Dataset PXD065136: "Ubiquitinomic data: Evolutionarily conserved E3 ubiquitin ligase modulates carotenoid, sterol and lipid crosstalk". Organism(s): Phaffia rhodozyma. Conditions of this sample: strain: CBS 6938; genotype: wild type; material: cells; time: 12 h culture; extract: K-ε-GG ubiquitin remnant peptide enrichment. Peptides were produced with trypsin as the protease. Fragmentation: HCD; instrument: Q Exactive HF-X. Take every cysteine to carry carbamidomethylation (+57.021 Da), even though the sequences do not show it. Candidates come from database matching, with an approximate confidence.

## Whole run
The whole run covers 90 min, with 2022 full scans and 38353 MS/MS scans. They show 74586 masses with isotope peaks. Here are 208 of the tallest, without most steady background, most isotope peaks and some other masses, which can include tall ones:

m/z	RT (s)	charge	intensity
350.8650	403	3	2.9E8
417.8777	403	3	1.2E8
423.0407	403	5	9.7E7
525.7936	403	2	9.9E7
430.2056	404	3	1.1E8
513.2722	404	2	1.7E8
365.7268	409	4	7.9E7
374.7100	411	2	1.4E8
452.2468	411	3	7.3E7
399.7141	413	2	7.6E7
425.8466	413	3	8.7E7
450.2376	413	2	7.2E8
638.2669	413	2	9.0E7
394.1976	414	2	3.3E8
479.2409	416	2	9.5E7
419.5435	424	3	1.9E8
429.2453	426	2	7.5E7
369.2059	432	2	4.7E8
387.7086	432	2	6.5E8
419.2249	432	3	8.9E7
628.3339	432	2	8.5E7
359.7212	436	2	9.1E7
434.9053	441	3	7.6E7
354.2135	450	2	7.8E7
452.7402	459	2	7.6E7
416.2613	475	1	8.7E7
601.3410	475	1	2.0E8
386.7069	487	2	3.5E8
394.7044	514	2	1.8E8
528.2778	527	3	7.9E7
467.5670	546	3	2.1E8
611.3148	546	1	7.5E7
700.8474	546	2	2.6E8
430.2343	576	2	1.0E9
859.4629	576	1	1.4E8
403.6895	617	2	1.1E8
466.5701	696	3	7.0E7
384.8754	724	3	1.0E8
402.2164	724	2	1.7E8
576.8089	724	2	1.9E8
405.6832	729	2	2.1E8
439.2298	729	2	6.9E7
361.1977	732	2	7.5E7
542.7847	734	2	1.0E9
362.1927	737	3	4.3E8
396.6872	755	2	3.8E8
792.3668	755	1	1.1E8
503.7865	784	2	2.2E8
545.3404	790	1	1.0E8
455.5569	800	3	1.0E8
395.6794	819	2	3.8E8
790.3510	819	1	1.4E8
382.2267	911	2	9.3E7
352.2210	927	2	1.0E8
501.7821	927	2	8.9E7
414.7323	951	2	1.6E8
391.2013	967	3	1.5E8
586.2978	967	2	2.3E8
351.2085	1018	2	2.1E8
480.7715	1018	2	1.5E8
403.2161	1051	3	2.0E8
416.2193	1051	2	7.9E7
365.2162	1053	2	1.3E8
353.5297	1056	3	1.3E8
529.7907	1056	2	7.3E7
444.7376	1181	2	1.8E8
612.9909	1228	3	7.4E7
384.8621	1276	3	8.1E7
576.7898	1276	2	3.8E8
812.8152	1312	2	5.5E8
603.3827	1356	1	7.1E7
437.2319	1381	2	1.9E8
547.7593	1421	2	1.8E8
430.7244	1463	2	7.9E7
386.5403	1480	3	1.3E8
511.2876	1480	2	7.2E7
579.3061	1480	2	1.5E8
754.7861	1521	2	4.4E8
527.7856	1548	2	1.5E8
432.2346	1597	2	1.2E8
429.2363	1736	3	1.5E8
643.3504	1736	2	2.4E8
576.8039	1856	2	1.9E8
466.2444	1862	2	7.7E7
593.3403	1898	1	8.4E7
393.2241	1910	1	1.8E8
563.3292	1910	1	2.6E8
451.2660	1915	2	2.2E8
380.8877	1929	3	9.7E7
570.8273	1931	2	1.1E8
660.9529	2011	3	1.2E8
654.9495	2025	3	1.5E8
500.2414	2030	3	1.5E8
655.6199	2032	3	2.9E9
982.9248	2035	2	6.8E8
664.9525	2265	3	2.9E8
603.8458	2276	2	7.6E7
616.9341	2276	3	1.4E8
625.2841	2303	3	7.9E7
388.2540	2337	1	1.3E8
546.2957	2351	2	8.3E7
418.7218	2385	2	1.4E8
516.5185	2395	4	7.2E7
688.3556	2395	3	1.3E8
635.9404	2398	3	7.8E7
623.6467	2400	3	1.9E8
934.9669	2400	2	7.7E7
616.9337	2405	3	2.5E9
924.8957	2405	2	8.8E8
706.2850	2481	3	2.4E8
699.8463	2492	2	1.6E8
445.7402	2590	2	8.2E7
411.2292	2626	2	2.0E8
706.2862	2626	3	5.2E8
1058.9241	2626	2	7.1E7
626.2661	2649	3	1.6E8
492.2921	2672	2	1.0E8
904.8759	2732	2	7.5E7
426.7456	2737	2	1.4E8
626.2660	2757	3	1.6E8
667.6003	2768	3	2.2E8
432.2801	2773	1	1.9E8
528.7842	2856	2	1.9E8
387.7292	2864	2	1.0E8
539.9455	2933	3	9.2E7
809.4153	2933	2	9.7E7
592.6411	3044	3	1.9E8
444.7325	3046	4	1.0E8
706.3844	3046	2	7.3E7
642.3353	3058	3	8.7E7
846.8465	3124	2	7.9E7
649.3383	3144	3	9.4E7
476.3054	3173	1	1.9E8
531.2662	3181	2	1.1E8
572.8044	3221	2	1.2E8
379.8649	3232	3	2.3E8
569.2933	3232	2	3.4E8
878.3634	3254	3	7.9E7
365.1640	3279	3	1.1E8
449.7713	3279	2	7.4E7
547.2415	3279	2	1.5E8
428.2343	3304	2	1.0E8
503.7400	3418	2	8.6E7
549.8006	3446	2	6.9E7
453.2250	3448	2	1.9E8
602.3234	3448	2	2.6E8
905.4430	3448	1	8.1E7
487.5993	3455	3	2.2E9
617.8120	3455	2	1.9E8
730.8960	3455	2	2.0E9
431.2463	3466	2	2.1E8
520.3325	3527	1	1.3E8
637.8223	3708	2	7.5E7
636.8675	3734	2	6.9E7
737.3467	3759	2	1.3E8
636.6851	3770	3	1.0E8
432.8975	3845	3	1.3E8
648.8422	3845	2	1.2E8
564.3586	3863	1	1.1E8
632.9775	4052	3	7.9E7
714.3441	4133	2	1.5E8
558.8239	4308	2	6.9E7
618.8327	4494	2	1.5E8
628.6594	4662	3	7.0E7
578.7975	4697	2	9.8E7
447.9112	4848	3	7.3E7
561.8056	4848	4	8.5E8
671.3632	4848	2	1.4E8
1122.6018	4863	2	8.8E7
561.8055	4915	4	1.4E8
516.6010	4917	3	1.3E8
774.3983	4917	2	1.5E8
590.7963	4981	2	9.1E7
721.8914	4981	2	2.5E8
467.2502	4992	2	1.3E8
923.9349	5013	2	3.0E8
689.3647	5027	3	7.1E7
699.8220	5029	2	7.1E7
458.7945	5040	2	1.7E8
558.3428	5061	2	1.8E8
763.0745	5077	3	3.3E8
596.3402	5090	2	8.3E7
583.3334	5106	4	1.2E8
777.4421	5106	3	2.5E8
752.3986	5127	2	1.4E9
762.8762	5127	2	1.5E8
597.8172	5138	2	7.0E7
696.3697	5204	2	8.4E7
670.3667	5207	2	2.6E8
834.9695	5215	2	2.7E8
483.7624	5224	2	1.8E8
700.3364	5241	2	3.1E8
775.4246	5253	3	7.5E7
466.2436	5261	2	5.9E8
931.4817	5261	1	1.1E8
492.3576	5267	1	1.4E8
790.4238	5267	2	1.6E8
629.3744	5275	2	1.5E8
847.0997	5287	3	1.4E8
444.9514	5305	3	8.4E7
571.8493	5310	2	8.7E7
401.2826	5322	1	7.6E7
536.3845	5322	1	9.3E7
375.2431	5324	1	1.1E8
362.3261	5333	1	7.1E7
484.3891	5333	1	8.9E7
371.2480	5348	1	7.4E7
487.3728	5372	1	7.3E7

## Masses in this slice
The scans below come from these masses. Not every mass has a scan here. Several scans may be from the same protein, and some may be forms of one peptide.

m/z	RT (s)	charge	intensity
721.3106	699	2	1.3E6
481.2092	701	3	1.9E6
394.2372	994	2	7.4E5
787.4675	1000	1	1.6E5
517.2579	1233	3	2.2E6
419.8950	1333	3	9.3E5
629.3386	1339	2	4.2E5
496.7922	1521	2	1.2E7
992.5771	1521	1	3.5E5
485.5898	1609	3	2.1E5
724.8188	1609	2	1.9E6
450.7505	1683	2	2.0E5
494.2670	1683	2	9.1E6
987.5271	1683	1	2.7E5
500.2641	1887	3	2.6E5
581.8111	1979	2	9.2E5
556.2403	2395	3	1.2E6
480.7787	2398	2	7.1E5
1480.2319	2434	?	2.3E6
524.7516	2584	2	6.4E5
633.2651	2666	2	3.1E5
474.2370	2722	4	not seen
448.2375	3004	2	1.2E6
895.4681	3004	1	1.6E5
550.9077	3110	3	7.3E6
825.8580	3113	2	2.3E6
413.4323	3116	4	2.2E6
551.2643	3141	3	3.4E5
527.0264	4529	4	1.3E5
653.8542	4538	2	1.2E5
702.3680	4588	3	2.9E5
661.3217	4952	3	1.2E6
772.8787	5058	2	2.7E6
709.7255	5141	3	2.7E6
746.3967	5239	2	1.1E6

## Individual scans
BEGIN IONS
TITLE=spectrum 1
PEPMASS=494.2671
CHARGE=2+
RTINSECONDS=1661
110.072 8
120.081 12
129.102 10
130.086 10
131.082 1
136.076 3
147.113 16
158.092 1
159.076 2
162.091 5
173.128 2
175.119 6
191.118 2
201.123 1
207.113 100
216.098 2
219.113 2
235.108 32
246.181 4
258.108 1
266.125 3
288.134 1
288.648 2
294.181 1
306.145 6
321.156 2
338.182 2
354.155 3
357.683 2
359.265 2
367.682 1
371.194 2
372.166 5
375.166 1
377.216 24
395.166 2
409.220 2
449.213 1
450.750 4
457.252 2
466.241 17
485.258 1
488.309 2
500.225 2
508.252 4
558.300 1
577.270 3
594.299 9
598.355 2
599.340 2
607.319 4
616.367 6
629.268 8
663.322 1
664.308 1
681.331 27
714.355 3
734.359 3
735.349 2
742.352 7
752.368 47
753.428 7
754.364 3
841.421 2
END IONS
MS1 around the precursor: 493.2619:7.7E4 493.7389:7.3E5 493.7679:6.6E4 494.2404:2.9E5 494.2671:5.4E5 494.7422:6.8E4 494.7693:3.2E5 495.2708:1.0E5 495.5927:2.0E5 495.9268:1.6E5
Possible peptides:
#1 SFHQELVK (0.99)
Peak labels: immonium H 110.072, immonium F 120.081, y1-H2O 129.102, y1-NH3 130.086, y1 147.113, a2 207.113, b2 235.108, y2 246.181, QE internal 258.108, HQ internal 266.125, b3-H2O 354.155, y3 359.265, QEL internal 371.194, b3 372.166, y6++ 377.216, HQE internal 395.166, y7++ 450.750, p-H2O++ 485.258, y4 488.309, b4 500.225, HQEL internal 508.252, y5-H2O 598.355, y5-NH3 599.340, y5 616.367, b5 629.268, a6 714.355, b6 742.352, y6 753.428, b7 841.421

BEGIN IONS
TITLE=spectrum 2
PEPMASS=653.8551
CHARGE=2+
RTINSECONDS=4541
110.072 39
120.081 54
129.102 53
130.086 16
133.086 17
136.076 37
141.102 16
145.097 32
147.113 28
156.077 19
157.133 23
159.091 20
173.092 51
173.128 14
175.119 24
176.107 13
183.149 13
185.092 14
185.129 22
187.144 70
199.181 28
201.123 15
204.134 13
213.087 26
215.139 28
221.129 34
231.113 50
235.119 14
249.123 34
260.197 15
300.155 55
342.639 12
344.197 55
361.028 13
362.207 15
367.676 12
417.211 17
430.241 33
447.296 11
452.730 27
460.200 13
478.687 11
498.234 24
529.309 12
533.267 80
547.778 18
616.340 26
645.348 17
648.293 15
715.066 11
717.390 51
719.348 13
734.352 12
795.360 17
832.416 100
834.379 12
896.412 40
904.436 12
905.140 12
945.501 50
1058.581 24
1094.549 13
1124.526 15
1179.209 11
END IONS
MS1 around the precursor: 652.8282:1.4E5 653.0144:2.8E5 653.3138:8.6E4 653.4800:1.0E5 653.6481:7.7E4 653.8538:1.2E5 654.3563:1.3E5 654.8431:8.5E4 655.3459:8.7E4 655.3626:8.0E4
Possible peptides:
#1 FTLIDTSVSPAR (0.99)
Peak labels: immonium F 120.081, y1 175.119, a2 221.129, b2-H2O 231.113, b2 249.123, b3-H2O 344.197, b3 362.207, y4 430.241, y5 529.309, y6 616.340, y7 717.390, y8 832.416, y9 945.501, y10 1058.581

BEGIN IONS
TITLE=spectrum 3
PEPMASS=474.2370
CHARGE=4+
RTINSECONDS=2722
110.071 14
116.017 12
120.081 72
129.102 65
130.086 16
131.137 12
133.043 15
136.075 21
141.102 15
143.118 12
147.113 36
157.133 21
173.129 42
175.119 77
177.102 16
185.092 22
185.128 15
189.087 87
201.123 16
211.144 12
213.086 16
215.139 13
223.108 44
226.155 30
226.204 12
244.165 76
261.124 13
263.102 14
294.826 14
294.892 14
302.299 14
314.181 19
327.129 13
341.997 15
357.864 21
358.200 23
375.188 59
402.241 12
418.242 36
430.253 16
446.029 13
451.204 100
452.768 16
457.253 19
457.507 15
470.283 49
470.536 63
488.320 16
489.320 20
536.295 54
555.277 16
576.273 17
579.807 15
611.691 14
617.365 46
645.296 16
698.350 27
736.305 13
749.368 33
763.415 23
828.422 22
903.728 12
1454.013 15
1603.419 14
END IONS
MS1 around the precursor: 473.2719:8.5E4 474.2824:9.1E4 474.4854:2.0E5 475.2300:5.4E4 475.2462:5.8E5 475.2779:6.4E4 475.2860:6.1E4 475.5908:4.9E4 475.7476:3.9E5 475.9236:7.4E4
Possible peptides:
#1 K[GG]AFDCSPDGGKPYLPK (0.99)
Peak labels: immonium F 120.081, y1-H2O 129.102, y1-NH3 130.086, immonium C(cam) 133.043, immonium Y 136.075, y1 147.113, y2-H2O 226.155, y2 244.165, b2 314.181, PDGG internal 327.129, y10+++ 357.864, y10+++ iso1 358.200, y8++ 430.253, y10++ 536.295, b4 576.273, y11++ 579.807, y5 617.365, b5 736.305

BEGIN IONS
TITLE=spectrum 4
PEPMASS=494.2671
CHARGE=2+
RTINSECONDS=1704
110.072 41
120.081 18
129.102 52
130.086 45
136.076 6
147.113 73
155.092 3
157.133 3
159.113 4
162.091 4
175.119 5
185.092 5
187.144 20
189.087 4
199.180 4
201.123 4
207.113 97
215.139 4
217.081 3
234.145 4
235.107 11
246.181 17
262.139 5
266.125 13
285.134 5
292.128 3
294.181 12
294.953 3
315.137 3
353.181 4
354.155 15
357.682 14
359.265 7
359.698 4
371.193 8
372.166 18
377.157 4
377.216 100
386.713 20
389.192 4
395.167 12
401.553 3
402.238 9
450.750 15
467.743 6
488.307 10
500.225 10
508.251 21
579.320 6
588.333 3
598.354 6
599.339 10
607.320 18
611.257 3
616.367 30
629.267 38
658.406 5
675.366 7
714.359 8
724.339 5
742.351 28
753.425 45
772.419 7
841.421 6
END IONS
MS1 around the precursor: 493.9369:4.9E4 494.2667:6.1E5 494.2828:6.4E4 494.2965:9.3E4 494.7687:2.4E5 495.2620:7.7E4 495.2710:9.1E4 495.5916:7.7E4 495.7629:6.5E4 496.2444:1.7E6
Same precursor as scan 1. The peaks in common include scan 1's y1, y2, y3, y4, y5, y6, y6++ and y7++.
Possible peptides:
#1 SFHQELVK (0.99)
Peak labels: immonium H 110.072, immonium F 120.081, y1-H2O 129.102, y1-NH3 130.086, y1 147.113, a2 207.113, b2 235.107, y2 246.181, HQ internal 266.125, FH internal 285.134, b5++ 315.137, QEL-H2O internal 353.181, b3-H2O 354.155, y3 359.265, QEL internal 371.193, b3 372.166, HQE-H2O internal 377.157, y6++ 377.216, HQE internal 395.167, y7++ 450.750, y4 488.307, b4 500.225, HQEL internal 508.251, y5-H2O 598.354, y5-NH3 599.339, b5-H2O 611.257, y5 616.367, b5 629.267, a6 714.359, b6-H2O 724.339, b6 742.351, y6 753.425, b7 841.421

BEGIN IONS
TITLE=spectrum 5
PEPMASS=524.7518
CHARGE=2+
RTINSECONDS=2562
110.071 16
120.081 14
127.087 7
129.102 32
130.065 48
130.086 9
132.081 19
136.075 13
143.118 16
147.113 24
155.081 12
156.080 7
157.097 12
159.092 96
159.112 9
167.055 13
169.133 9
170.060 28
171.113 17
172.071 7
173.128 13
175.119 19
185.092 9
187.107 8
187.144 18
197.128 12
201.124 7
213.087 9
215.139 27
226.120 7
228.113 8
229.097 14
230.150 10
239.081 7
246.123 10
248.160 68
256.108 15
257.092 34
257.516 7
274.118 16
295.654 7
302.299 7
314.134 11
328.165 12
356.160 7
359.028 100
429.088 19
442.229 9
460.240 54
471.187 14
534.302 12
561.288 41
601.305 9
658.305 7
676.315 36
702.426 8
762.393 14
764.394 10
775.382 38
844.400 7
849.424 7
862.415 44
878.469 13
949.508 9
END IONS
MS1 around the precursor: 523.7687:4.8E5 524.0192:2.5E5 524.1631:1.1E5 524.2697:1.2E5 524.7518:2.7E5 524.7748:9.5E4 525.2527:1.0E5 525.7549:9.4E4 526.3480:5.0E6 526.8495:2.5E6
Possible peptides:
#1 WSVDTPDTK (0.99)
Peak labels: y1-H2O 129.102, y1-NH3 130.086, y1 147.113, immonium W 159.092, y2-H2O 230.150, a2 246.123, y2 248.160, b2-H2O 256.108, b2 274.118, DTP internal 314.134, y4-H2O 442.229, y4 460.240, y5 561.288, y6-H2O 658.305, y6 676.315, y7 775.382, y8-H2O 844.400, y8 862.415

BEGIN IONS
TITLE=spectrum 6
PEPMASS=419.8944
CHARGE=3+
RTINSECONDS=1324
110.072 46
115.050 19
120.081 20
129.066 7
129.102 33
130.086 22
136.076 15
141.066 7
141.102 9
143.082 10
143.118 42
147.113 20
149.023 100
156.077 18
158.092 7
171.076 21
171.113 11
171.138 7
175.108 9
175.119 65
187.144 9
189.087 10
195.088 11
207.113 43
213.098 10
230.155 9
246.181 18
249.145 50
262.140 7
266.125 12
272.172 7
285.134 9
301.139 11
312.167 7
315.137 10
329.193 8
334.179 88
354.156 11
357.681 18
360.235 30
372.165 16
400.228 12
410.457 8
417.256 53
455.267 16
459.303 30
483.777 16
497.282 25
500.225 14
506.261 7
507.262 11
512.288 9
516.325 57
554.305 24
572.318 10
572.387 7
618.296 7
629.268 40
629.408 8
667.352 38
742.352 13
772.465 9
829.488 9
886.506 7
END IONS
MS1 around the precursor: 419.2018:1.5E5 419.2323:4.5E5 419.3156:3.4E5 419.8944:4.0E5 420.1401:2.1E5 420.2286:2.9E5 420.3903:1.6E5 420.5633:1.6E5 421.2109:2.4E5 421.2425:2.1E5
Against scan 1, this peptide measures about 270.14 Da heavier. Shared peaks include scan 1's b3, b4, b5 and b6. Moved by the same mass, divided by the ion's charge: that scan's y1 to 417.256 (y2 here), y2 to 516.325 (y3 here), y3 to 629.408 (y4 here), y5 to 886.506 (y6 here), y6++ to 512.288 (y7++ here).
Possible peptides:
#1 SFHQELVK[GG]R (0.99)
Peak labels: immonium H 110.072, immonium F 120.081, y1-NH3 158.092, y1 175.119, a2 207.113, b5++ 315.137, b3-H2O 354.156, b3 372.165, y2-NH3 400.228, y2 417.256, b4 500.225, y7++ 512.288, y3 516.325, b5 629.268, y4 629.408, b6 742.352, y6 886.506

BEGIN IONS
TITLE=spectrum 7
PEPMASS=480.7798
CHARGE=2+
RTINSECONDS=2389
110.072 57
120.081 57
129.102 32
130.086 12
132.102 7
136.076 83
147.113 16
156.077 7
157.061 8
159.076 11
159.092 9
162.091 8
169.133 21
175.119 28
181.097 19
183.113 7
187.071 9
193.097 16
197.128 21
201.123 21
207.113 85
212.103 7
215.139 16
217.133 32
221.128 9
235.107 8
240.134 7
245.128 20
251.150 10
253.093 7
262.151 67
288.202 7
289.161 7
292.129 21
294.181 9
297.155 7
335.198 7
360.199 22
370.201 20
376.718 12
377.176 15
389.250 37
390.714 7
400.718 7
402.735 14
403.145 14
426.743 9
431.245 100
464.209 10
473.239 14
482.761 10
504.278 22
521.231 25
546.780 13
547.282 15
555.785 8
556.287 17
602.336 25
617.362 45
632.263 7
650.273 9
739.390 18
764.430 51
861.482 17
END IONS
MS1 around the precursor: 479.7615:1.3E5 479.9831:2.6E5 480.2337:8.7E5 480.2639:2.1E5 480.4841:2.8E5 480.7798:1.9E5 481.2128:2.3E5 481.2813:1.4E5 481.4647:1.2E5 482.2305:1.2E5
Possible peptides:
#1 VPFLDK[GG]K (0.99)
Peak labels: immonium F 120.081, y1-H2O 129.102, y1-NH3 130.086, y1 147.113, a2 169.133, b2 197.128, y2 389.250, y6++ 431.245, PFLD internal 473.239, y3 504.278, y4 617.362, y5 764.430, y6 861.482

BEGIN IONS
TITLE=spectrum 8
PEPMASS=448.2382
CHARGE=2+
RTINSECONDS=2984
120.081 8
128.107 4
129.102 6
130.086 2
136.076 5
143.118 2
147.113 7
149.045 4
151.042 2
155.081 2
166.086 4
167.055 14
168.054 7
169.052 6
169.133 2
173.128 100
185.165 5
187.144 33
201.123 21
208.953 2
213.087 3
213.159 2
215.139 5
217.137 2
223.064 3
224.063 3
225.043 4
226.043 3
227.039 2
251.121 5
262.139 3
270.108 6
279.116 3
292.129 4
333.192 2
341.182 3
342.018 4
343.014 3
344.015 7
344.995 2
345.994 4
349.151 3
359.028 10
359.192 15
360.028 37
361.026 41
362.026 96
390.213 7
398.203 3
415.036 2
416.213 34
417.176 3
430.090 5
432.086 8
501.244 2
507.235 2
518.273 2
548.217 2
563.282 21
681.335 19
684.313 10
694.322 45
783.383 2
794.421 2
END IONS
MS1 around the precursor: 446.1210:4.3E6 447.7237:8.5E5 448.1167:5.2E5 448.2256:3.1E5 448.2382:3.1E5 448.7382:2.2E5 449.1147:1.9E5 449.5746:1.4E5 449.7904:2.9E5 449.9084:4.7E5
Possible peptides:
#1 TLYQGWK (0.95)
Peak labels: y1-H2O 129.102, y1-NH3 130.086, immonium Y 136.076, y1 147.113, a2 187.144, b2 215.139, y2 333.192, y3 390.213, y4-NH3 501.244, y4 518.273, b5 563.282, y5 681.335, y6 794.421

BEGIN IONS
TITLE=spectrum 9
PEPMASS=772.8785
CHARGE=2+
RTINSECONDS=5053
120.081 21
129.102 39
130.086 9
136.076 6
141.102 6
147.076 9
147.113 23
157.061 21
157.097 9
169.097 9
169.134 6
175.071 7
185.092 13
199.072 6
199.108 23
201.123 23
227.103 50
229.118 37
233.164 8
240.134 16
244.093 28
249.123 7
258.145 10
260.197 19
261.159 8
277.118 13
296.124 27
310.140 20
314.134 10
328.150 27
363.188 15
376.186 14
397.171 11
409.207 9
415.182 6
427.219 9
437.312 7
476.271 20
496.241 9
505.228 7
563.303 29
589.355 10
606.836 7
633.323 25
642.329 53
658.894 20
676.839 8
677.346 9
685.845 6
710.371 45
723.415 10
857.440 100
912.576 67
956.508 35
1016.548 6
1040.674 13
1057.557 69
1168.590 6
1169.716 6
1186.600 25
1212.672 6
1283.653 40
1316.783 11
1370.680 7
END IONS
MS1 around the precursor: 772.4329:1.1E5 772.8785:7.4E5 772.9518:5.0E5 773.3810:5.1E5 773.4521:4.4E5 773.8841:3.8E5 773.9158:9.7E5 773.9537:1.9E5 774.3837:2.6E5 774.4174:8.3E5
Possible peptides:
#1 SSSPETVFFSSELK (0.99)
Peak labels: immonium F 120.081, y1-H2O 129.102, y1-NH3 130.086, a2 147.076, y1 147.113, b2-H2O 157.061, SP-CO internal 157.097, b2 175.071, SP internal 185.092, PE-CO internal 199.108, TV internal 201.123, PE internal 227.103, b3-H2O 244.093, y2 260.197, SPE-H2O internal 296.124, PET-H2O internal 310.140, SPE internal 314.134, PET internal 328.150, SPET internal 415.182, PETV internal 427.219, y4 476.271, y5 563.303, y11-H2O++ 633.323, y11++ 642.329, y12-H2O++ 676.839, y12-H2O++ iso1 677.346, y12++ 685.845, y6 710.371, y7 857.440, y8 956.508, y9 1057.557, y10-H2O 1168.590, y10 1186.600, y11 1283.653, y12 1370.680

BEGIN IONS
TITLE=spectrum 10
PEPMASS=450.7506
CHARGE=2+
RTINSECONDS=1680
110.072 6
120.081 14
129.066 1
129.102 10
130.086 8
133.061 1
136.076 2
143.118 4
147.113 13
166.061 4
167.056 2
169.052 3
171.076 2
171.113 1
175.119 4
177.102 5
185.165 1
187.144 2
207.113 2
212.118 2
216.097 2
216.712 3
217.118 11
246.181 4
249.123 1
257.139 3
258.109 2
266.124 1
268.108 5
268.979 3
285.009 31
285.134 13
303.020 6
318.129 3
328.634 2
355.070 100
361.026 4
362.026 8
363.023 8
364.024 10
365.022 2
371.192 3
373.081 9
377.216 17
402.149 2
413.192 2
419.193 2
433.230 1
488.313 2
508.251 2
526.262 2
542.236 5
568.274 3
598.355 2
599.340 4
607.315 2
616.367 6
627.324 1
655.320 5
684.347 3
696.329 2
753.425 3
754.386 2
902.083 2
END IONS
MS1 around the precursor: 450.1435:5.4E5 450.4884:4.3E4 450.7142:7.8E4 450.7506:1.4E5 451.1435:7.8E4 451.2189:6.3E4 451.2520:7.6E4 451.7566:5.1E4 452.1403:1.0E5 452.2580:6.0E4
Against scan 1, this peptide measures about 87.03 Da lighter. The two peak together, so the shorter may have broken off the longer in the ion source. Shared peaks include that scan's y1, y2, y4, y5, y6 and y6++. Moved by the same mass: scan 1's b3 to 285.134 (b2 here), b4 to 413.192 (b3 here), b5 to 542.236 (b4 here), b6 to 655.320 (b5 here), b7 to 754.386 (b6 here).
Possible peptides:
#1 FHQELVK (0.99)
Peak labels: immonium H 110.072, immonium F 120.081, y1-H2O 129.102, y1-NH3 130.086, y1 147.113, y2 246.181, a2 257.139, b2 285.134, QEL internal 371.192, y6++ 377.216, b3 413.192, y4 488.313, HQEL internal 508.251, b4 542.236, y5-H2O 598.355, y5-NH3 599.340, y5 616.367, a5 627.324, b5 655.320, y6 753.425, b6 754.386

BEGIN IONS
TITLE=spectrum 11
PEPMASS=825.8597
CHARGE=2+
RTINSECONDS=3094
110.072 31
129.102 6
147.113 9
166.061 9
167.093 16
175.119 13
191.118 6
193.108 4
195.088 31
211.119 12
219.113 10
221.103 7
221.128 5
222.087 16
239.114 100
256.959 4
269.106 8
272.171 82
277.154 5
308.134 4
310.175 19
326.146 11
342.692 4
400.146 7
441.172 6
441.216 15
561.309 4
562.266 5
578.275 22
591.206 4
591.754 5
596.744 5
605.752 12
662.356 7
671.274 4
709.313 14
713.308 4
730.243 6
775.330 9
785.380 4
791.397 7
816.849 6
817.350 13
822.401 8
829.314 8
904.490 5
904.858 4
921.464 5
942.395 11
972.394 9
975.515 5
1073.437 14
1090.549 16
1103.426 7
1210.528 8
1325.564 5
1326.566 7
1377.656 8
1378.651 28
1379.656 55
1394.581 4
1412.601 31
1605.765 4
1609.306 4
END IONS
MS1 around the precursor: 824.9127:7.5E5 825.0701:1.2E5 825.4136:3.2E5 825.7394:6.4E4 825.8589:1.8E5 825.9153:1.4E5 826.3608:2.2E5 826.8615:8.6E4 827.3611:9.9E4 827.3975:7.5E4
Possible peptides:
#1 THSDCEVIMHMYK (0.99)
Peak labels: immonium H 110.072, y1-H2O 129.102, y1 147.113, a2 211.119, b2-H2O 221.103, b2 239.114, MH internal 269.106, b3-H2O 308.134, y2 310.175, b3 326.146, MHM internal 400.146, b4 441.172, y3 441.216, y4 578.275, b10-H2O++ 596.744, b10++ 605.752, b11++ 671.274, y5 709.313, b6 730.243, y12++ 775.330, p-H2O++ 816.849, p-NH3++ 817.350, y6 822.401, b7 829.314, y7 921.464, b8 942.395, b9 1073.437, y9 1210.528, y10 1325.564, y10 iso1 1326.566, y11-H2O 1394.581, y11 1412.601

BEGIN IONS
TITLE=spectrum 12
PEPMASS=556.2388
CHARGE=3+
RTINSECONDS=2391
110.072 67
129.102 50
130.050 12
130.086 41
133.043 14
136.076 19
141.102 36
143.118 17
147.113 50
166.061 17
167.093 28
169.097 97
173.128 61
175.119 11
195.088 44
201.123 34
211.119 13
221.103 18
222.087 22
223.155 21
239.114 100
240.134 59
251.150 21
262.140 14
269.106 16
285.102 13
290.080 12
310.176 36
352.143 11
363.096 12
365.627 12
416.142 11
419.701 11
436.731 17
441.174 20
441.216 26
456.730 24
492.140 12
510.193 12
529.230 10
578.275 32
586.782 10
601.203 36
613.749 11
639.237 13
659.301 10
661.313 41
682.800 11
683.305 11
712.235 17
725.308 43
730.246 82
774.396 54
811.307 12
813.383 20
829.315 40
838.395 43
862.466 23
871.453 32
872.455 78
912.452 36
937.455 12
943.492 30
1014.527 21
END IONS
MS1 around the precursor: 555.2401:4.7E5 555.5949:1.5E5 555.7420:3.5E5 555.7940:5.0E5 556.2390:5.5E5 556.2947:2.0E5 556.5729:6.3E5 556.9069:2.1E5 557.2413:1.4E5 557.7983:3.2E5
Against scan 11, this peptide measures about 15.99 Da heavier. Recurring here: scan 11's b2, b4, b6, b7, y1, y2, y3 and y4. Shifted by that mass, divided by the ion's charge: scan 11's b10++ to 613.749, y5 to 725.308, y6 to 838.395, y7 to 937.455.
Possible peptides:
#1 THSDCEVIM[Oxidation]HMYK (0.99)
Peak labels: immonium H 110.072, y1-H2O 129.102, y1-NH3 130.086, immonium C(cam) 133.043, immonium Y 136.076, y1 147.113, a2 211.119, b2-H2O 221.103, b2 239.114, HM internal 269.106, M[Oxidation]H internal 285.102, CE internal 290.080, y2 310.176, SDC internal 363.096, b6++ 365.627, M[Oxidation]HM internal 416.142, y6++ 419.701, b4 441.174, y3 441.216, SDCE internal 492.140, y4 578.275, b5 601.203, b10++ 613.749, y5-CH4SO 661.313, b6-H2O 712.235, y5 725.308, b6 730.246, y6-CH4SO 774.396, b7-H2O 811.307, b7 829.315, y6 838.395, y7 937.455

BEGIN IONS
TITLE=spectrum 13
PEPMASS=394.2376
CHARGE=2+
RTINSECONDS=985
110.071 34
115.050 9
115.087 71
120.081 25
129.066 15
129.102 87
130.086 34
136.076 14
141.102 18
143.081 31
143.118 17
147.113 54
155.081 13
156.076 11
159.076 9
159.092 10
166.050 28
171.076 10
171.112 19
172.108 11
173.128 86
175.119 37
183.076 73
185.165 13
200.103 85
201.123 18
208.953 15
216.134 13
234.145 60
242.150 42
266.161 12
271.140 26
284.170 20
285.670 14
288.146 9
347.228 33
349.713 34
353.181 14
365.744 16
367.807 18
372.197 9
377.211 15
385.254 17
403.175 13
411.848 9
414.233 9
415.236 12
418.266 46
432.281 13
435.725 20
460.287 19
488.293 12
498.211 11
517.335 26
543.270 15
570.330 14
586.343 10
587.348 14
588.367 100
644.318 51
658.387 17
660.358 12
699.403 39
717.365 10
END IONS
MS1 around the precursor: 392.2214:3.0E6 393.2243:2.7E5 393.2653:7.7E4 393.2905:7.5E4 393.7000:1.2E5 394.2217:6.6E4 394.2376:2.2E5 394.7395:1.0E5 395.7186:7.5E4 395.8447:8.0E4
Possible peptides:
#1 AQAVALSK (0.99)
Peak labels: y1-H2O 129.102, y1-NH3 130.086, y1 147.113, a2 172.108, b2-NH3 183.076, b2 200.103, y4-NH3++ 201.123, y2-H2O 216.134, y2 234.145, AVA internal 242.150, b3 271.140, y3 347.228, y7-H2O++ 349.713, b4-NH3 353.181, y4 418.266, y5 517.335, y6 588.367, y7-NH3 699.403

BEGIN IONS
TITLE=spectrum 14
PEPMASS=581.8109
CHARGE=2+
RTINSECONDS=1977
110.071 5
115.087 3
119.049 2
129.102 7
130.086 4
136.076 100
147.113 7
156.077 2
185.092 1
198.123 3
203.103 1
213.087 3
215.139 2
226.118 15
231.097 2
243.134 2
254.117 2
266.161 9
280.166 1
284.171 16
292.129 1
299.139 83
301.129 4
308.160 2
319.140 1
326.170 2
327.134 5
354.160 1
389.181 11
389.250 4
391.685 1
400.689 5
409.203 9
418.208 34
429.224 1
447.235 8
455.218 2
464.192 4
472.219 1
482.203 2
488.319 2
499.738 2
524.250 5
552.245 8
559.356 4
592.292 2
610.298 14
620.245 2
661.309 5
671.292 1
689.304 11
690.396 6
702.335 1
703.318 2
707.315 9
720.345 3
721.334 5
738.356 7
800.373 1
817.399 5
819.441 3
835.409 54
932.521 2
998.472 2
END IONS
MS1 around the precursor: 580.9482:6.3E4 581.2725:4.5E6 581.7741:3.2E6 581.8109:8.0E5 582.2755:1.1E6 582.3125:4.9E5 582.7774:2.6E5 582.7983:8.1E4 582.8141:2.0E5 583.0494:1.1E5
Possible peptides:
#1 ETLEMAVK[GG]K (0.90)
Peak labels: y1-H2O 129.102, y1-NH3 130.086, y1 147.113, a2 203.103, b2-H2O 213.087, b2 231.097, b3-H2O 326.170, y2 389.250, b4-H2O 455.218, y3 488.319, y4 559.356, y5 690.396, y6 819.441, y7 932.521
Probably mixed in: YYPQYYHK (2+, m/z 581.27): y2 284.171, b2 327.134, y3 447.235, b4 552.245, y4 610.298, y5 738.356, y6 835.409, y7 998.472

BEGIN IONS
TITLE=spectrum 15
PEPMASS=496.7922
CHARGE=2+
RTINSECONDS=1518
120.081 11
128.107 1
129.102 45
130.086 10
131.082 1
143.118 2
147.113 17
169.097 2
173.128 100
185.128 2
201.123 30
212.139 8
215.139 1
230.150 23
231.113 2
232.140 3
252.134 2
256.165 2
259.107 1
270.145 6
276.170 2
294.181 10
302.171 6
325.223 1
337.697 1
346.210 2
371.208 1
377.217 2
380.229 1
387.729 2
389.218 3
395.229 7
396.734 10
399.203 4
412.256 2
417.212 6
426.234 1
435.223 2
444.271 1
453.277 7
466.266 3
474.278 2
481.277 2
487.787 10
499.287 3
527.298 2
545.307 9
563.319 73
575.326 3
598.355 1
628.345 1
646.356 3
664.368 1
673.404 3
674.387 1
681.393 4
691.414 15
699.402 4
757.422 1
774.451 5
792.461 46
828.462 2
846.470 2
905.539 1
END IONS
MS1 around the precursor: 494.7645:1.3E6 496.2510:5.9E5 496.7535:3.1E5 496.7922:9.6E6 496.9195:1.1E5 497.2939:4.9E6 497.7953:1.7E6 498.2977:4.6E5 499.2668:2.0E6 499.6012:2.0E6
Possible peptides:
#1 SLTKPATFK (0.99)
Peak labels: immonium F 120.081, y1-H2O 129.102, y1-NH3 130.086, y1 147.113, PA internal 169.097, a2 173.128, b2 201.123, TK-H2O internal 212.139, LT internal 215.139, TK internal 230.150, PAT-H2O internal 252.134, PAT internal 270.145, y2-H2O 276.170, y2 294.181, b3 302.171, y6-NH3++ 337.697, y6++ 346.210, y3-H2O 377.217, y7-H2O++ 387.729, y3 395.229, y7++ 396.734, b4-H2O 412.256, PATF internal 417.212, y8-H2O++ 444.271, y8++ 453.277, y4 466.266, p-H2O++ 487.787, y5-H2O 545.307, y5 563.319, b6 598.355, y6-H2O 673.404, y6-NH3 674.387, b7-H2O 681.393, y6 691.414, b7 699.402, y7-H2O 774.451, y7 792.461, b8-H2O 828.462, b8 846.470, y8 905.539

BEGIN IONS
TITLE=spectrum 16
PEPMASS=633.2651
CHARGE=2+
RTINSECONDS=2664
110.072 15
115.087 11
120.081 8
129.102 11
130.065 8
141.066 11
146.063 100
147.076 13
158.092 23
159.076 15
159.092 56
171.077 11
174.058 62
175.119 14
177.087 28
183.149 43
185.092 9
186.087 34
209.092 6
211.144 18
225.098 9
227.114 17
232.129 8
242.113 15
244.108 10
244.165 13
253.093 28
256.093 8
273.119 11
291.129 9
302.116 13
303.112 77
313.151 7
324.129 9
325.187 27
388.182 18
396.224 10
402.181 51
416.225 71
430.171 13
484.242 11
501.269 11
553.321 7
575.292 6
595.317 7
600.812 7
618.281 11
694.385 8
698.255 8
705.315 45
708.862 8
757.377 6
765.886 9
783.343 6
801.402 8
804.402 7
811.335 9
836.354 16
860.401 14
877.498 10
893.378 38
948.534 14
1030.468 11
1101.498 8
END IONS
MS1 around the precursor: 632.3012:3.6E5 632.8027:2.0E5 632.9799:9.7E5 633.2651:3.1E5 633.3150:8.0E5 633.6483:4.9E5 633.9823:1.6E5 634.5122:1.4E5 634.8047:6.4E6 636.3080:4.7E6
Possible peptides:
#1 ADWGMSSDPSGR (0.99)
Peak labels: y1-NH3 158.092, a2 159.076, immonium W 159.092, y1 175.119, PSG internal 242.113, y4 416.225, b4 430.171, y6 618.281, y7 705.315, y8 836.354, y9 893.378

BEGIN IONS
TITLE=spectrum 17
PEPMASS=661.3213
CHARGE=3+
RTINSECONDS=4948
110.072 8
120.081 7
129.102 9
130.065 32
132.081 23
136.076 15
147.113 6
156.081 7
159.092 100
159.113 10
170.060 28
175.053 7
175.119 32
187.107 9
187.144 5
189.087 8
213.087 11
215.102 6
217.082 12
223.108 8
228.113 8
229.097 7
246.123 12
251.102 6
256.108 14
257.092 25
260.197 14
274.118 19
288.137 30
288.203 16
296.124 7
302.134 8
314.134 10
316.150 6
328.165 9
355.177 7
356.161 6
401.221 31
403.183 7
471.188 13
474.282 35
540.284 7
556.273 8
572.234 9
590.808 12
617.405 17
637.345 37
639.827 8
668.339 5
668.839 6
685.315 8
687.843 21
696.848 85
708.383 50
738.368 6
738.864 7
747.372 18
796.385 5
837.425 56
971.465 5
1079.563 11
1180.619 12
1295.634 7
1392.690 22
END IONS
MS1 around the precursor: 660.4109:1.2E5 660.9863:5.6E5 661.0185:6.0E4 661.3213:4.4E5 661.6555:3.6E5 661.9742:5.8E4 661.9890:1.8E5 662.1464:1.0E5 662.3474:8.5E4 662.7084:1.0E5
Possible peptides:
#1 WSVDTPDTK[GG]EAYWIR via the M+1 peak (0.99)
Peak labels: immonium Y 136.076, immonium W 159.092, SV-CO internal 159.113, y1 175.119, SV internal 187.107, DT-CO internal 189.087, PD internal 213.087, VD internal 215.102, DT internal 217.082, a2 246.123, b2-H2O 256.108, b2 274.118, y2 288.203, DTP-H2O internal 296.124, SVD internal 302.134, DTP internal 314.134, VDT internal 316.150, b3-H2O 355.177, SVDT internal 403.183, y3 474.282, y7++ 540.284, PDTK[GG] internal 556.273, y8++ 590.808, y4 637.345, PDTK[GG]E internal 685.315, y10-H2O++ 687.843, y10++ 696.848, y5 708.383, y11-H2O++ 738.368, y11-NH3++ 738.864, y11++ 747.372, y6 837.425, y7 1079.563, y8 1180.619, y9 1295.634, y10 1392.690

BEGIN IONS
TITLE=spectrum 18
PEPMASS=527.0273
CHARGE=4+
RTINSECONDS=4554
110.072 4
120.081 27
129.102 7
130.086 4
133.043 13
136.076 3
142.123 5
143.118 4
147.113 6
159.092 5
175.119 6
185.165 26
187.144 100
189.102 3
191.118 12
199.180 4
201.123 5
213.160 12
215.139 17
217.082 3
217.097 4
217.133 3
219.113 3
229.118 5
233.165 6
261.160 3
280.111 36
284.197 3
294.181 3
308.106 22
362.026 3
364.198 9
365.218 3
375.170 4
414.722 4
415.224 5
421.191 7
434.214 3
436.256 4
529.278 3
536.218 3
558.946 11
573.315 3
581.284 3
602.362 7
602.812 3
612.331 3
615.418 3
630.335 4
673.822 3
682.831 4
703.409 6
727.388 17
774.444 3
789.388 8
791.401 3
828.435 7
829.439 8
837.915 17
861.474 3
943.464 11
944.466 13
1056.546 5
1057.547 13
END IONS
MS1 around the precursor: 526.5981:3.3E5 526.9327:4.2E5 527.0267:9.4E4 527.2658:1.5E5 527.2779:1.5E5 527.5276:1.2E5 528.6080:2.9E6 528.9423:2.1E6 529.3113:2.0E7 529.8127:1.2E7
Possible peptides:
#1 VIAFPPGHFYDSATGEIKR (0.99)
Peak labels: immonium H 110.072, immonium F 120.081, immonium Y 136.076, y1 175.119, a2 185.165, b2 213.160, b3 284.197, y15+++ 558.946, y5 602.362, y6 703.409, y7 774.444, y14++ 789.388, y15++ 837.915, y8 861.474
Probably mixed in: TICFLDTPGHAAFK (3+, m/z 526.60): y1 147.113, b2 215.139, y2 294.181, y3 365.218, b3 375.170, y4 436.256, y5 573.315, y6 630.335, y7 727.388, y8 828.435, y9 943.464, y10 1056.546

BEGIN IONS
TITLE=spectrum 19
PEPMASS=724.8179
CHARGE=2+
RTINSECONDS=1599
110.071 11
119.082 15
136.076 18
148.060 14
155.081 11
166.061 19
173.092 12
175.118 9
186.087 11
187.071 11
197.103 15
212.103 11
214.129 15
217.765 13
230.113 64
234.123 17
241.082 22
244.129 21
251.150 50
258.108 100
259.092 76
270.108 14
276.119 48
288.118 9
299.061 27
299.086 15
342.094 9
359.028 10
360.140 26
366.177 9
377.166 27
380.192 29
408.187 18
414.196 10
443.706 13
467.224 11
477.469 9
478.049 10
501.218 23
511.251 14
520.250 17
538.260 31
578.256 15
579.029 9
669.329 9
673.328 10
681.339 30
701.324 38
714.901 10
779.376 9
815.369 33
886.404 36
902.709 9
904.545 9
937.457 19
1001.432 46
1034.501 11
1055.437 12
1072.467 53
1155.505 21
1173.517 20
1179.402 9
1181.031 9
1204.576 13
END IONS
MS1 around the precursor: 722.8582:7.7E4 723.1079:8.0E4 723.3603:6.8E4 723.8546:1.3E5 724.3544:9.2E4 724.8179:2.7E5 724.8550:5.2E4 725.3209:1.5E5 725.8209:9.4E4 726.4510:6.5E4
Possible peptides:
#1 IHESAYNADATQE (0.99)
Peak labels: immonium H 110.071, immonium Y 136.076, y1 148.060, AT-H2O internal 155.081, AT internal 173.092, NA internal 186.087, AD internal 187.071, TQ-H2O internal 212.103, TQ internal 230.113, b2 251.150, y2-H2O 258.108, y2-NH3 259.092, ESA-H2O internal 270.108, y2 276.119, ESA internal 288.118, y3-NH3 360.140, y3 377.166, b3 380.192, b7++ 408.187, b8++ 443.706, b4 467.224, b9++ 501.218, b5-H2O 520.250, b5 538.260, b11-H2O++ 578.256, a6 673.328, b6 701.324, b7 815.369, b8 886.404, b9 1001.432, b10-NH3 1055.437, b10 1072.467, b11-H2O 1155.505, b11 1173.517

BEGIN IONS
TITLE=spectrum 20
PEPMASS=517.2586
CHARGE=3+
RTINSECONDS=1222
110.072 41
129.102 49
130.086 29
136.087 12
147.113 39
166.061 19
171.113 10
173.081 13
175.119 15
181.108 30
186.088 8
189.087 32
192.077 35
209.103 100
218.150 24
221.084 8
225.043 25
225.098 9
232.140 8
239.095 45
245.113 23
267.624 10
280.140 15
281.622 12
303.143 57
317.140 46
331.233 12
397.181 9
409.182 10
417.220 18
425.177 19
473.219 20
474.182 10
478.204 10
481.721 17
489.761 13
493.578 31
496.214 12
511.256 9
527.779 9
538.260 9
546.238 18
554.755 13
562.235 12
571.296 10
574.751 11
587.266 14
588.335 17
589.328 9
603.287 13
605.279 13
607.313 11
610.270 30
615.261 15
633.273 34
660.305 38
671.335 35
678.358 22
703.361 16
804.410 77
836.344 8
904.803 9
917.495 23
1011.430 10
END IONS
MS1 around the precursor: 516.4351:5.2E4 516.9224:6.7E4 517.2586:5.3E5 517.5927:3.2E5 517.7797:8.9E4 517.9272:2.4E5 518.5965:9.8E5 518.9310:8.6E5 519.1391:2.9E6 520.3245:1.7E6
Possible peptides:
#1 AHAESHITDEQLAK (0.99)
Peak labels: immonium H 110.072, y1-H2O 129.102, y1-NH3 130.086, y1 147.113, a2 181.108, b2 209.103, y2 218.150, SH internal 225.098, b3 280.140, b6++ 317.140, y3 331.233, b4 409.182, HAES internal 425.177, TDEQ internal 474.182, b5-H2O 478.204, b9++ 481.721, y13+++ 493.578, b5 496.214, p-H2O+++ 511.256, y9++ 527.779, b10++ 546.238, y10++ 571.296, y5 588.335, a6 605.279, b11++ 610.270, b6-H2O 615.261, b6 633.273, y12++ 671.335, y6 703.361, y7 804.410, y8 917.495

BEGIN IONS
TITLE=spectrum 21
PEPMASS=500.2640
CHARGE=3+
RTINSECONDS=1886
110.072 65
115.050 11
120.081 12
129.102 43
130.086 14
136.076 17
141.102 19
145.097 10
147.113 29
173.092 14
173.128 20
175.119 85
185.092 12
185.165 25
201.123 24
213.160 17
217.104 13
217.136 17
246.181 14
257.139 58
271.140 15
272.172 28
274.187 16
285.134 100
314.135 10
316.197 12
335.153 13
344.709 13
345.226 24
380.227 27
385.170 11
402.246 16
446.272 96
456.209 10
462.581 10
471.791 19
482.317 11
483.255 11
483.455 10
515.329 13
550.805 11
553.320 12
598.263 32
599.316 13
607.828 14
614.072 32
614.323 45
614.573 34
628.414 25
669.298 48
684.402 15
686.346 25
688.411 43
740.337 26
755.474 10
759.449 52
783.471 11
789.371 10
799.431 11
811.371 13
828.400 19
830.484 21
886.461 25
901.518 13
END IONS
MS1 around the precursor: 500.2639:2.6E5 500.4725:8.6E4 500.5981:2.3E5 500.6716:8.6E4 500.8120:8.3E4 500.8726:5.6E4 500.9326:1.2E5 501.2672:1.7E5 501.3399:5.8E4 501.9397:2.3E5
Possible peptides:
#1 HFPSEAAAK[GG]TAVR (0.99)
Peak labels: immonium H 110.072, immonium F 120.081, TA-CO internal 145.097, TA internal 173.092, y1 175.119, PS internal 185.092, a2 257.139, y2 274.187, b2 285.134, PSE internal 314.135, b6++ 335.153, y5++ 344.709, y3 345.226, y6++ 380.227, PSEA internal 385.170, y4 446.272, PSEAA internal 456.209, b5 598.263, y11-NH3++ 599.316, y11++ 607.828, b6 669.298, y5 688.411, b7 740.337, y6 759.449, b8 811.371, y7 830.484, y8 901.518

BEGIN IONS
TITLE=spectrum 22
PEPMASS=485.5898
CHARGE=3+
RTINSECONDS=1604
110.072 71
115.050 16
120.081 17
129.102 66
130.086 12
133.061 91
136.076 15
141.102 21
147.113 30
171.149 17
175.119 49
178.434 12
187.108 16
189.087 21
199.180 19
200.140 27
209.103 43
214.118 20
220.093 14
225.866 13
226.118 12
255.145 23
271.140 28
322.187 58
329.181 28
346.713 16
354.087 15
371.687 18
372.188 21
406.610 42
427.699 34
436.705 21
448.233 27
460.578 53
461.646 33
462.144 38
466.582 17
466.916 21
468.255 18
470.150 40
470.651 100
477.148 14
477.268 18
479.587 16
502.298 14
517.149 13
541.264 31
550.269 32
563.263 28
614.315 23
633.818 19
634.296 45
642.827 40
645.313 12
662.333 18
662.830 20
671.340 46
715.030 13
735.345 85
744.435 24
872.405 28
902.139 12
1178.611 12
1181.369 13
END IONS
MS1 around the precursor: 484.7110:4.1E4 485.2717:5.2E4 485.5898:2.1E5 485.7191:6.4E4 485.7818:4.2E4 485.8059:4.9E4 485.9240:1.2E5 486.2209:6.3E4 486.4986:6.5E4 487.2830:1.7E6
Possible peptides:
#1 IK[GG]NLHTADCLR (0.99)
Peak labels: immonium H 110.072, y1 175.119, y7-H2O++ 427.699, y7++ 436.705, y3 448.233, p-H2O+++ 479.587, y9-H2O++ 541.264, y9++ 550.269, y4 563.263, y5 634.296, y10-H2O++ 662.333, y10-NH3++ 662.830, y10++ 671.340, y6 735.345, y7 872.405

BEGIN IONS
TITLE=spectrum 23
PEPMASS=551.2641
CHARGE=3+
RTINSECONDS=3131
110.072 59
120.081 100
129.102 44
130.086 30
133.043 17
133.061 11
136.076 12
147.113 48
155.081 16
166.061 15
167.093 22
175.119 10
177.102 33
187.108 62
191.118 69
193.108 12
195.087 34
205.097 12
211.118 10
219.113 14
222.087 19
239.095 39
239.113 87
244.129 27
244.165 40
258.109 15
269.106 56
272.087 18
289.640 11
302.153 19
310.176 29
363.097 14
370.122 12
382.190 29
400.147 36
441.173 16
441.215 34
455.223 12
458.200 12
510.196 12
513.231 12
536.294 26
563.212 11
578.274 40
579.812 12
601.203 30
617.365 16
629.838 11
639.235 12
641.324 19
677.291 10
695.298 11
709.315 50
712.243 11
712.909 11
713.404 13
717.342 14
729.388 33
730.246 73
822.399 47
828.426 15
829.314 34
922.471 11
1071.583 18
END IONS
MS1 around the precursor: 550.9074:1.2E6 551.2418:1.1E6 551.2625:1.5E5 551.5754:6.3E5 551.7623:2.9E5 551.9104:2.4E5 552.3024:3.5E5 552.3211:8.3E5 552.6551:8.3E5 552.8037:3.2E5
Compared with scan 3, this peptide measures about 242.15 Da lighter. The peaks in common include that scan's y1, y2, y5, y10++ and y11++.
Possible peptides:
#1 AFDCSPDGGKPYLPK (0.90)
Peak labels: immonium F 120.081, y1-H2O 129.102, y1-NH3 130.086, immonium C(cam) 133.043, immonium Y 136.076, y1 147.113, a2 191.118, b2 219.113, y2 244.165, DCS internal 363.097, PDGGK internal 455.223, y10++ 536.294, y11++ 579.812, y5 617.365, y13++ 717.342, y10 1071.583

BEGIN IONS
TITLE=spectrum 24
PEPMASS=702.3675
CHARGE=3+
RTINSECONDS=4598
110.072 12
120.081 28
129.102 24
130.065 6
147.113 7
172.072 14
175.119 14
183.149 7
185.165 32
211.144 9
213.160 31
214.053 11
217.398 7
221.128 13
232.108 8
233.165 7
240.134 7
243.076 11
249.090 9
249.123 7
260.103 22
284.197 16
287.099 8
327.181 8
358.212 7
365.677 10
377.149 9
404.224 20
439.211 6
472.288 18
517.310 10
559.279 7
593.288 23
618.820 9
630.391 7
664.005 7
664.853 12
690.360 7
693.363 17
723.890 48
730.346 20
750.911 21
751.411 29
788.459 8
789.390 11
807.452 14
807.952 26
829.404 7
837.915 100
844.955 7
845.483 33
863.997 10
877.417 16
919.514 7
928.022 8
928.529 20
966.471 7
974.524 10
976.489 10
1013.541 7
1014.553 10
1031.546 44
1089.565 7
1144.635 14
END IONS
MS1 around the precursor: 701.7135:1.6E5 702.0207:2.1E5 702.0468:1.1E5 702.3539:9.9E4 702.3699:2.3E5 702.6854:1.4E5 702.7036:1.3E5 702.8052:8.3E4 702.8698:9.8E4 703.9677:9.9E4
Same neutral mass as scan 18, in a different charge state. Shared peaks include that scan's b2, b3, y1, y14++ and y15++.
Possible peptides:
#1 VIAFPPGHFYDSATGEIKR (0.90)
Peak labels: immonium H 110.072, immonium F 120.081, y1 175.119, a2 185.165, b2 213.160, b3 284.197, PGHF internal 439.211, y14++ 789.390, y15-NH3++ 829.404, y15++ 837.915

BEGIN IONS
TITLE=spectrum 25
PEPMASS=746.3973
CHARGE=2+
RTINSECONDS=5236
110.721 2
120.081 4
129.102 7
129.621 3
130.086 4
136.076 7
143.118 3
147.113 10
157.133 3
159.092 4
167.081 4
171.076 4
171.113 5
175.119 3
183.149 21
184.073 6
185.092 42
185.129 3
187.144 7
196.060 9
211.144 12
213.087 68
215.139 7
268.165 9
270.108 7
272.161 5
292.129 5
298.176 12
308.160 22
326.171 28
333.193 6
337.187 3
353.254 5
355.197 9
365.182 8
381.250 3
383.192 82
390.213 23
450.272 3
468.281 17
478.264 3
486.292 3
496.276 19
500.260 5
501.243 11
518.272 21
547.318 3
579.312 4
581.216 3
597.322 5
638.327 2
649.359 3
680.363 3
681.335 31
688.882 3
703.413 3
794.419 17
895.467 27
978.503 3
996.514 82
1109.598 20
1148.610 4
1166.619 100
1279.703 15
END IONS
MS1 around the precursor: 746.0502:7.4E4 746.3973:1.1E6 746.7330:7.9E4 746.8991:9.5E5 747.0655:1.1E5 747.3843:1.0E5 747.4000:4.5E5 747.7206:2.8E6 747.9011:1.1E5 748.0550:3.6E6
Compared with scan 8, the neutral mass is about 596.32 Da heavier. The peaks in common include that scan's y1, y2, y3, y4, y5 and y6.
Possible peptides:
#1 DPIGITTLYQGWK (0.99)
Peak labels: y1-H2O 129.102, y1-NH3 130.086, immonium Y 136.076, IG-CO internal 143.118, y1 147.113, immonium W 159.092, IG internal 171.113, PI-CO internal 183.149, a2 185.092, IT-CO internal 187.144, PI internal 211.144, b2 213.087, IT internal 215.139, PIG internal 268.165, GIT internal 272.161, YQ internal 292.129, a3 298.176, b3-H2O 308.160, b3 326.171, y2 333.193, a4 355.197, b4-H2O 365.182, PIGI internal 381.250, b4 383.192, y3 390.213, a5 468.281, b5-H2O 478.264, b5 496.276, y4-H2O 500.260, y4-NH3 501.243, y4 518.272, b6-H2O 579.312, b6 597.322, b7-H2O 680.363, y5 681.335, y12++ 688.882, y6 794.419, y7 895.467, y8-H2O 978.503, y8 996.514, y9 1109.598, y10-H2O 1148.610, y10 1166.619, y11 1279.703

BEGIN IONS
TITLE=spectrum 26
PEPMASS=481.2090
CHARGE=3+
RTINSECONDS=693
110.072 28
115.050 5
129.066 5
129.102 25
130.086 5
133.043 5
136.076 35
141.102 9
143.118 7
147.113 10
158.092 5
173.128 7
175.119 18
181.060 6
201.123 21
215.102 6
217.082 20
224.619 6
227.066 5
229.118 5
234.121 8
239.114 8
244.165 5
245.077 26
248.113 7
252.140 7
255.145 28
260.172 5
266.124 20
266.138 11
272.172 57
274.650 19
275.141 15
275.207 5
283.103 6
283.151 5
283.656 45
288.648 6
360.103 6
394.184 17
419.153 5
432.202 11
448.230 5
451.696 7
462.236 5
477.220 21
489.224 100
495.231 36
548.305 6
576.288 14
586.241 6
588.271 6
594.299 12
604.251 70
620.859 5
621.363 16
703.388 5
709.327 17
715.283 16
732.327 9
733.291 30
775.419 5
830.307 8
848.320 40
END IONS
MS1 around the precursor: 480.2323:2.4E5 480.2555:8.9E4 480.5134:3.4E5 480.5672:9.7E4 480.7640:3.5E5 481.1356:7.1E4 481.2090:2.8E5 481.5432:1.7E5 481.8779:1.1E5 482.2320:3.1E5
Possible peptides:
#1 GAHQTVDEDGCPR (0.99)
Peak labels: immonium H 110.072, b2 129.066, immonium C(cam) 133.043, y1-NH3 158.092, TV-CO internal 173.128, y1 175.119, TV internal 201.123, VD internal 215.102, DE-CO internal 217.082, DE-H2O internal 227.066, b5-H2O++ 239.114, DE internal 245.077, b3-H2O 248.113, y2-NH3 255.145, b3 266.124, y2 272.172, b6-H2O++ 288.648, DED internal 360.103, b4 394.184, y3 432.202, b5-H2O 477.220, y4 489.224, b5 495.231, b6-H2O 576.288, y5-H2O 586.241, b6 594.299, y5 604.251, b7 709.327, y6-H2O 715.283, y6 733.291, y7-H2O 830.307, y7 848.320

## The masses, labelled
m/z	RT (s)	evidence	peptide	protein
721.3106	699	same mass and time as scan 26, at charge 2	GAHQTVDEDGCPR	asparagine synthase (glutamine-hydrolyzing) (A0A0F7SJB0)
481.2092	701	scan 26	GAHQTVDEDGCPR	asparagine synthase (glutamine-hydrolyzing) (A0A0F7SJB0)
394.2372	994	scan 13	AQAVALSK	asparagine synthase (glutamine-hydrolyzing) (A0A0F7SJB0)
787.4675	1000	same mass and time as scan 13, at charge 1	AQAVALSK	asparagine synthase (glutamine-hydrolyzing) (A0A0F7SJB0)
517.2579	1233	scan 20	AHAESHITDEQLAK	asparagine synthase (glutamine-hydrolyzing) (A0A0F7SJB0)
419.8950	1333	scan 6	SFHQELVK[GG]R	asparagine synthase (glutamine-hydrolyzing) (A0A0F7SJB0)
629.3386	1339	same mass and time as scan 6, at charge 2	SFHQELVK[GG]R	asparagine synthase (glutamine-hydrolyzing) (A0A0F7SJB0)
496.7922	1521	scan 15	SLTKPATFK	asparagine synthase (glutamine-hydrolyzing) (A0A0F7SJB0)
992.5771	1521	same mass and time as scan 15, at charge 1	SLTKPATFK	asparagine synthase (glutamine-hydrolyzing) (A0A0F7SJB0)
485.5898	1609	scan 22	IK[GG]NLHTADCLR	asparagine synthase (glutamine-hydrolyzing) (A0A0F7SJB0)
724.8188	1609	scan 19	IHESAYNADATQE	asparagine synthase (glutamine-hydrolyzing) (A0A0F7SJB0)
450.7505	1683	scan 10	FHQELVK	asparagine synthase (glutamine-hydrolyzing) (A0A0F7SJB0)
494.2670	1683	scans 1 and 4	SFHQELVK	asparagine synthase (glutamine-hydrolyzing) (A0A0F7SJB0)
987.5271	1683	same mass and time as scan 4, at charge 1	SFHQELVK	asparagine synthase (glutamine-hydrolyzing) (A0A0F7SJB0)
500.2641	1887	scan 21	HFPSEAAAK[GG]TAVR	asparagine synthase (glutamine-hydrolyzing) (A0A0F7SJB0)
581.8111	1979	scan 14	ETLEMAVK[GG]K	asparagine synthase (glutamine-hydrolyzing) (A0A0F7SJB0)
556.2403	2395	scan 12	THSDCEVIM[Oxidation]HMYK	asparagine synthase (glutamine-hydrolyzing) (A0A0F7SJB0)
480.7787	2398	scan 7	VPFLDK[GG]K	asparagine synthase (glutamine-hydrolyzing) (A0A0F7SJB0)
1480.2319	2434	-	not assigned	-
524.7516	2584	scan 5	WSVDTPDTK	asparagine synthase (glutamine-hydrolyzing) (A0A0F7SJB0)
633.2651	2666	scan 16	ADWGMSSDPSGR	asparagine synthase (glutamine-hydrolyzing) (A0A0F7SJB0)
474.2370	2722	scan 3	K[GG]AFDCSPDGGKPYLPK	asparagine synthase (glutamine-hydrolyzing) (A0A0F7SJB0)
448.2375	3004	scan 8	TLYQGWK	asparagine synthase (glutamine-hydrolyzing) (A0A0F7SJB0)
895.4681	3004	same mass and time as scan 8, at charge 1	TLYQGWK	asparagine synthase (glutamine-hydrolyzing) (A0A0F7SJB0)
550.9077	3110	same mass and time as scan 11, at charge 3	THSDCEVIMHMYK	asparagine synthase (glutamine-hydrolyzing) (A0A0F7SJB0)
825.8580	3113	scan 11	THSDCEVIMHMYK	asparagine synthase (glutamine-hydrolyzing) (A0A0F7SJB0)
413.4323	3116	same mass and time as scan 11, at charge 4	THSDCEVIMHMYK	asparagine synthase (glutamine-hydrolyzing) (A0A0F7SJB0)
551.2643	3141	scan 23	AFDCSPDGGKPYLPK	asparagine synthase (glutamine-hydrolyzing) (A0A0F7SJB0)
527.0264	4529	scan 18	VIAFPPGHFYDSATGEIKR	asparagine synthase (glutamine-hydrolyzing) (A0A0F7SJB0)
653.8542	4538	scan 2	FTLIDTSVSPAR	asparagine synthase (glutamine-hydrolyzing) (A0A0F7SJB0)
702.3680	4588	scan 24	VIAFPPGHFYDSATGEIKR	asparagine synthase (glutamine-hydrolyzing) (A0A0F7SJB0)
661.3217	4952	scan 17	WSVDTPDTK[GG]EAYWIR via the M+1 peak	asparagine synthase (glutamine-hydrolyzing) (A0A0F7SJB0)
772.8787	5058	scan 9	SSSPETVFFSSELK	asparagine synthase (glutamine-hydrolyzing) (A0A0F7SJB0)
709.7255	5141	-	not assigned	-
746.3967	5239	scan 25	DPIGITTLYQGWK	asparagine synthase (glutamine-hydrolyzing) (A0A0F7SJB0)

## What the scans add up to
- Scans 1, 2, 3, 4, 5, 6, 7, 8, 9, 10, 11, 12, 13, 14, 15, 16, 17, 18, 19, 20, 21, 22, 23, 24, 25 and 26: 23 peptides of asparagine synthase (glutamine-hydrolyzing) (A0A0F7SJB0, Phaffia rhodozyma). These scans cover residues 17-24, 87-108, 125-136, 142-168, 177-195, 221-229, 400-419, 433-439, 457-469, 477-492, 516-529, 534-548, 554-566, 571-582 and 586-598 of its 598 residues.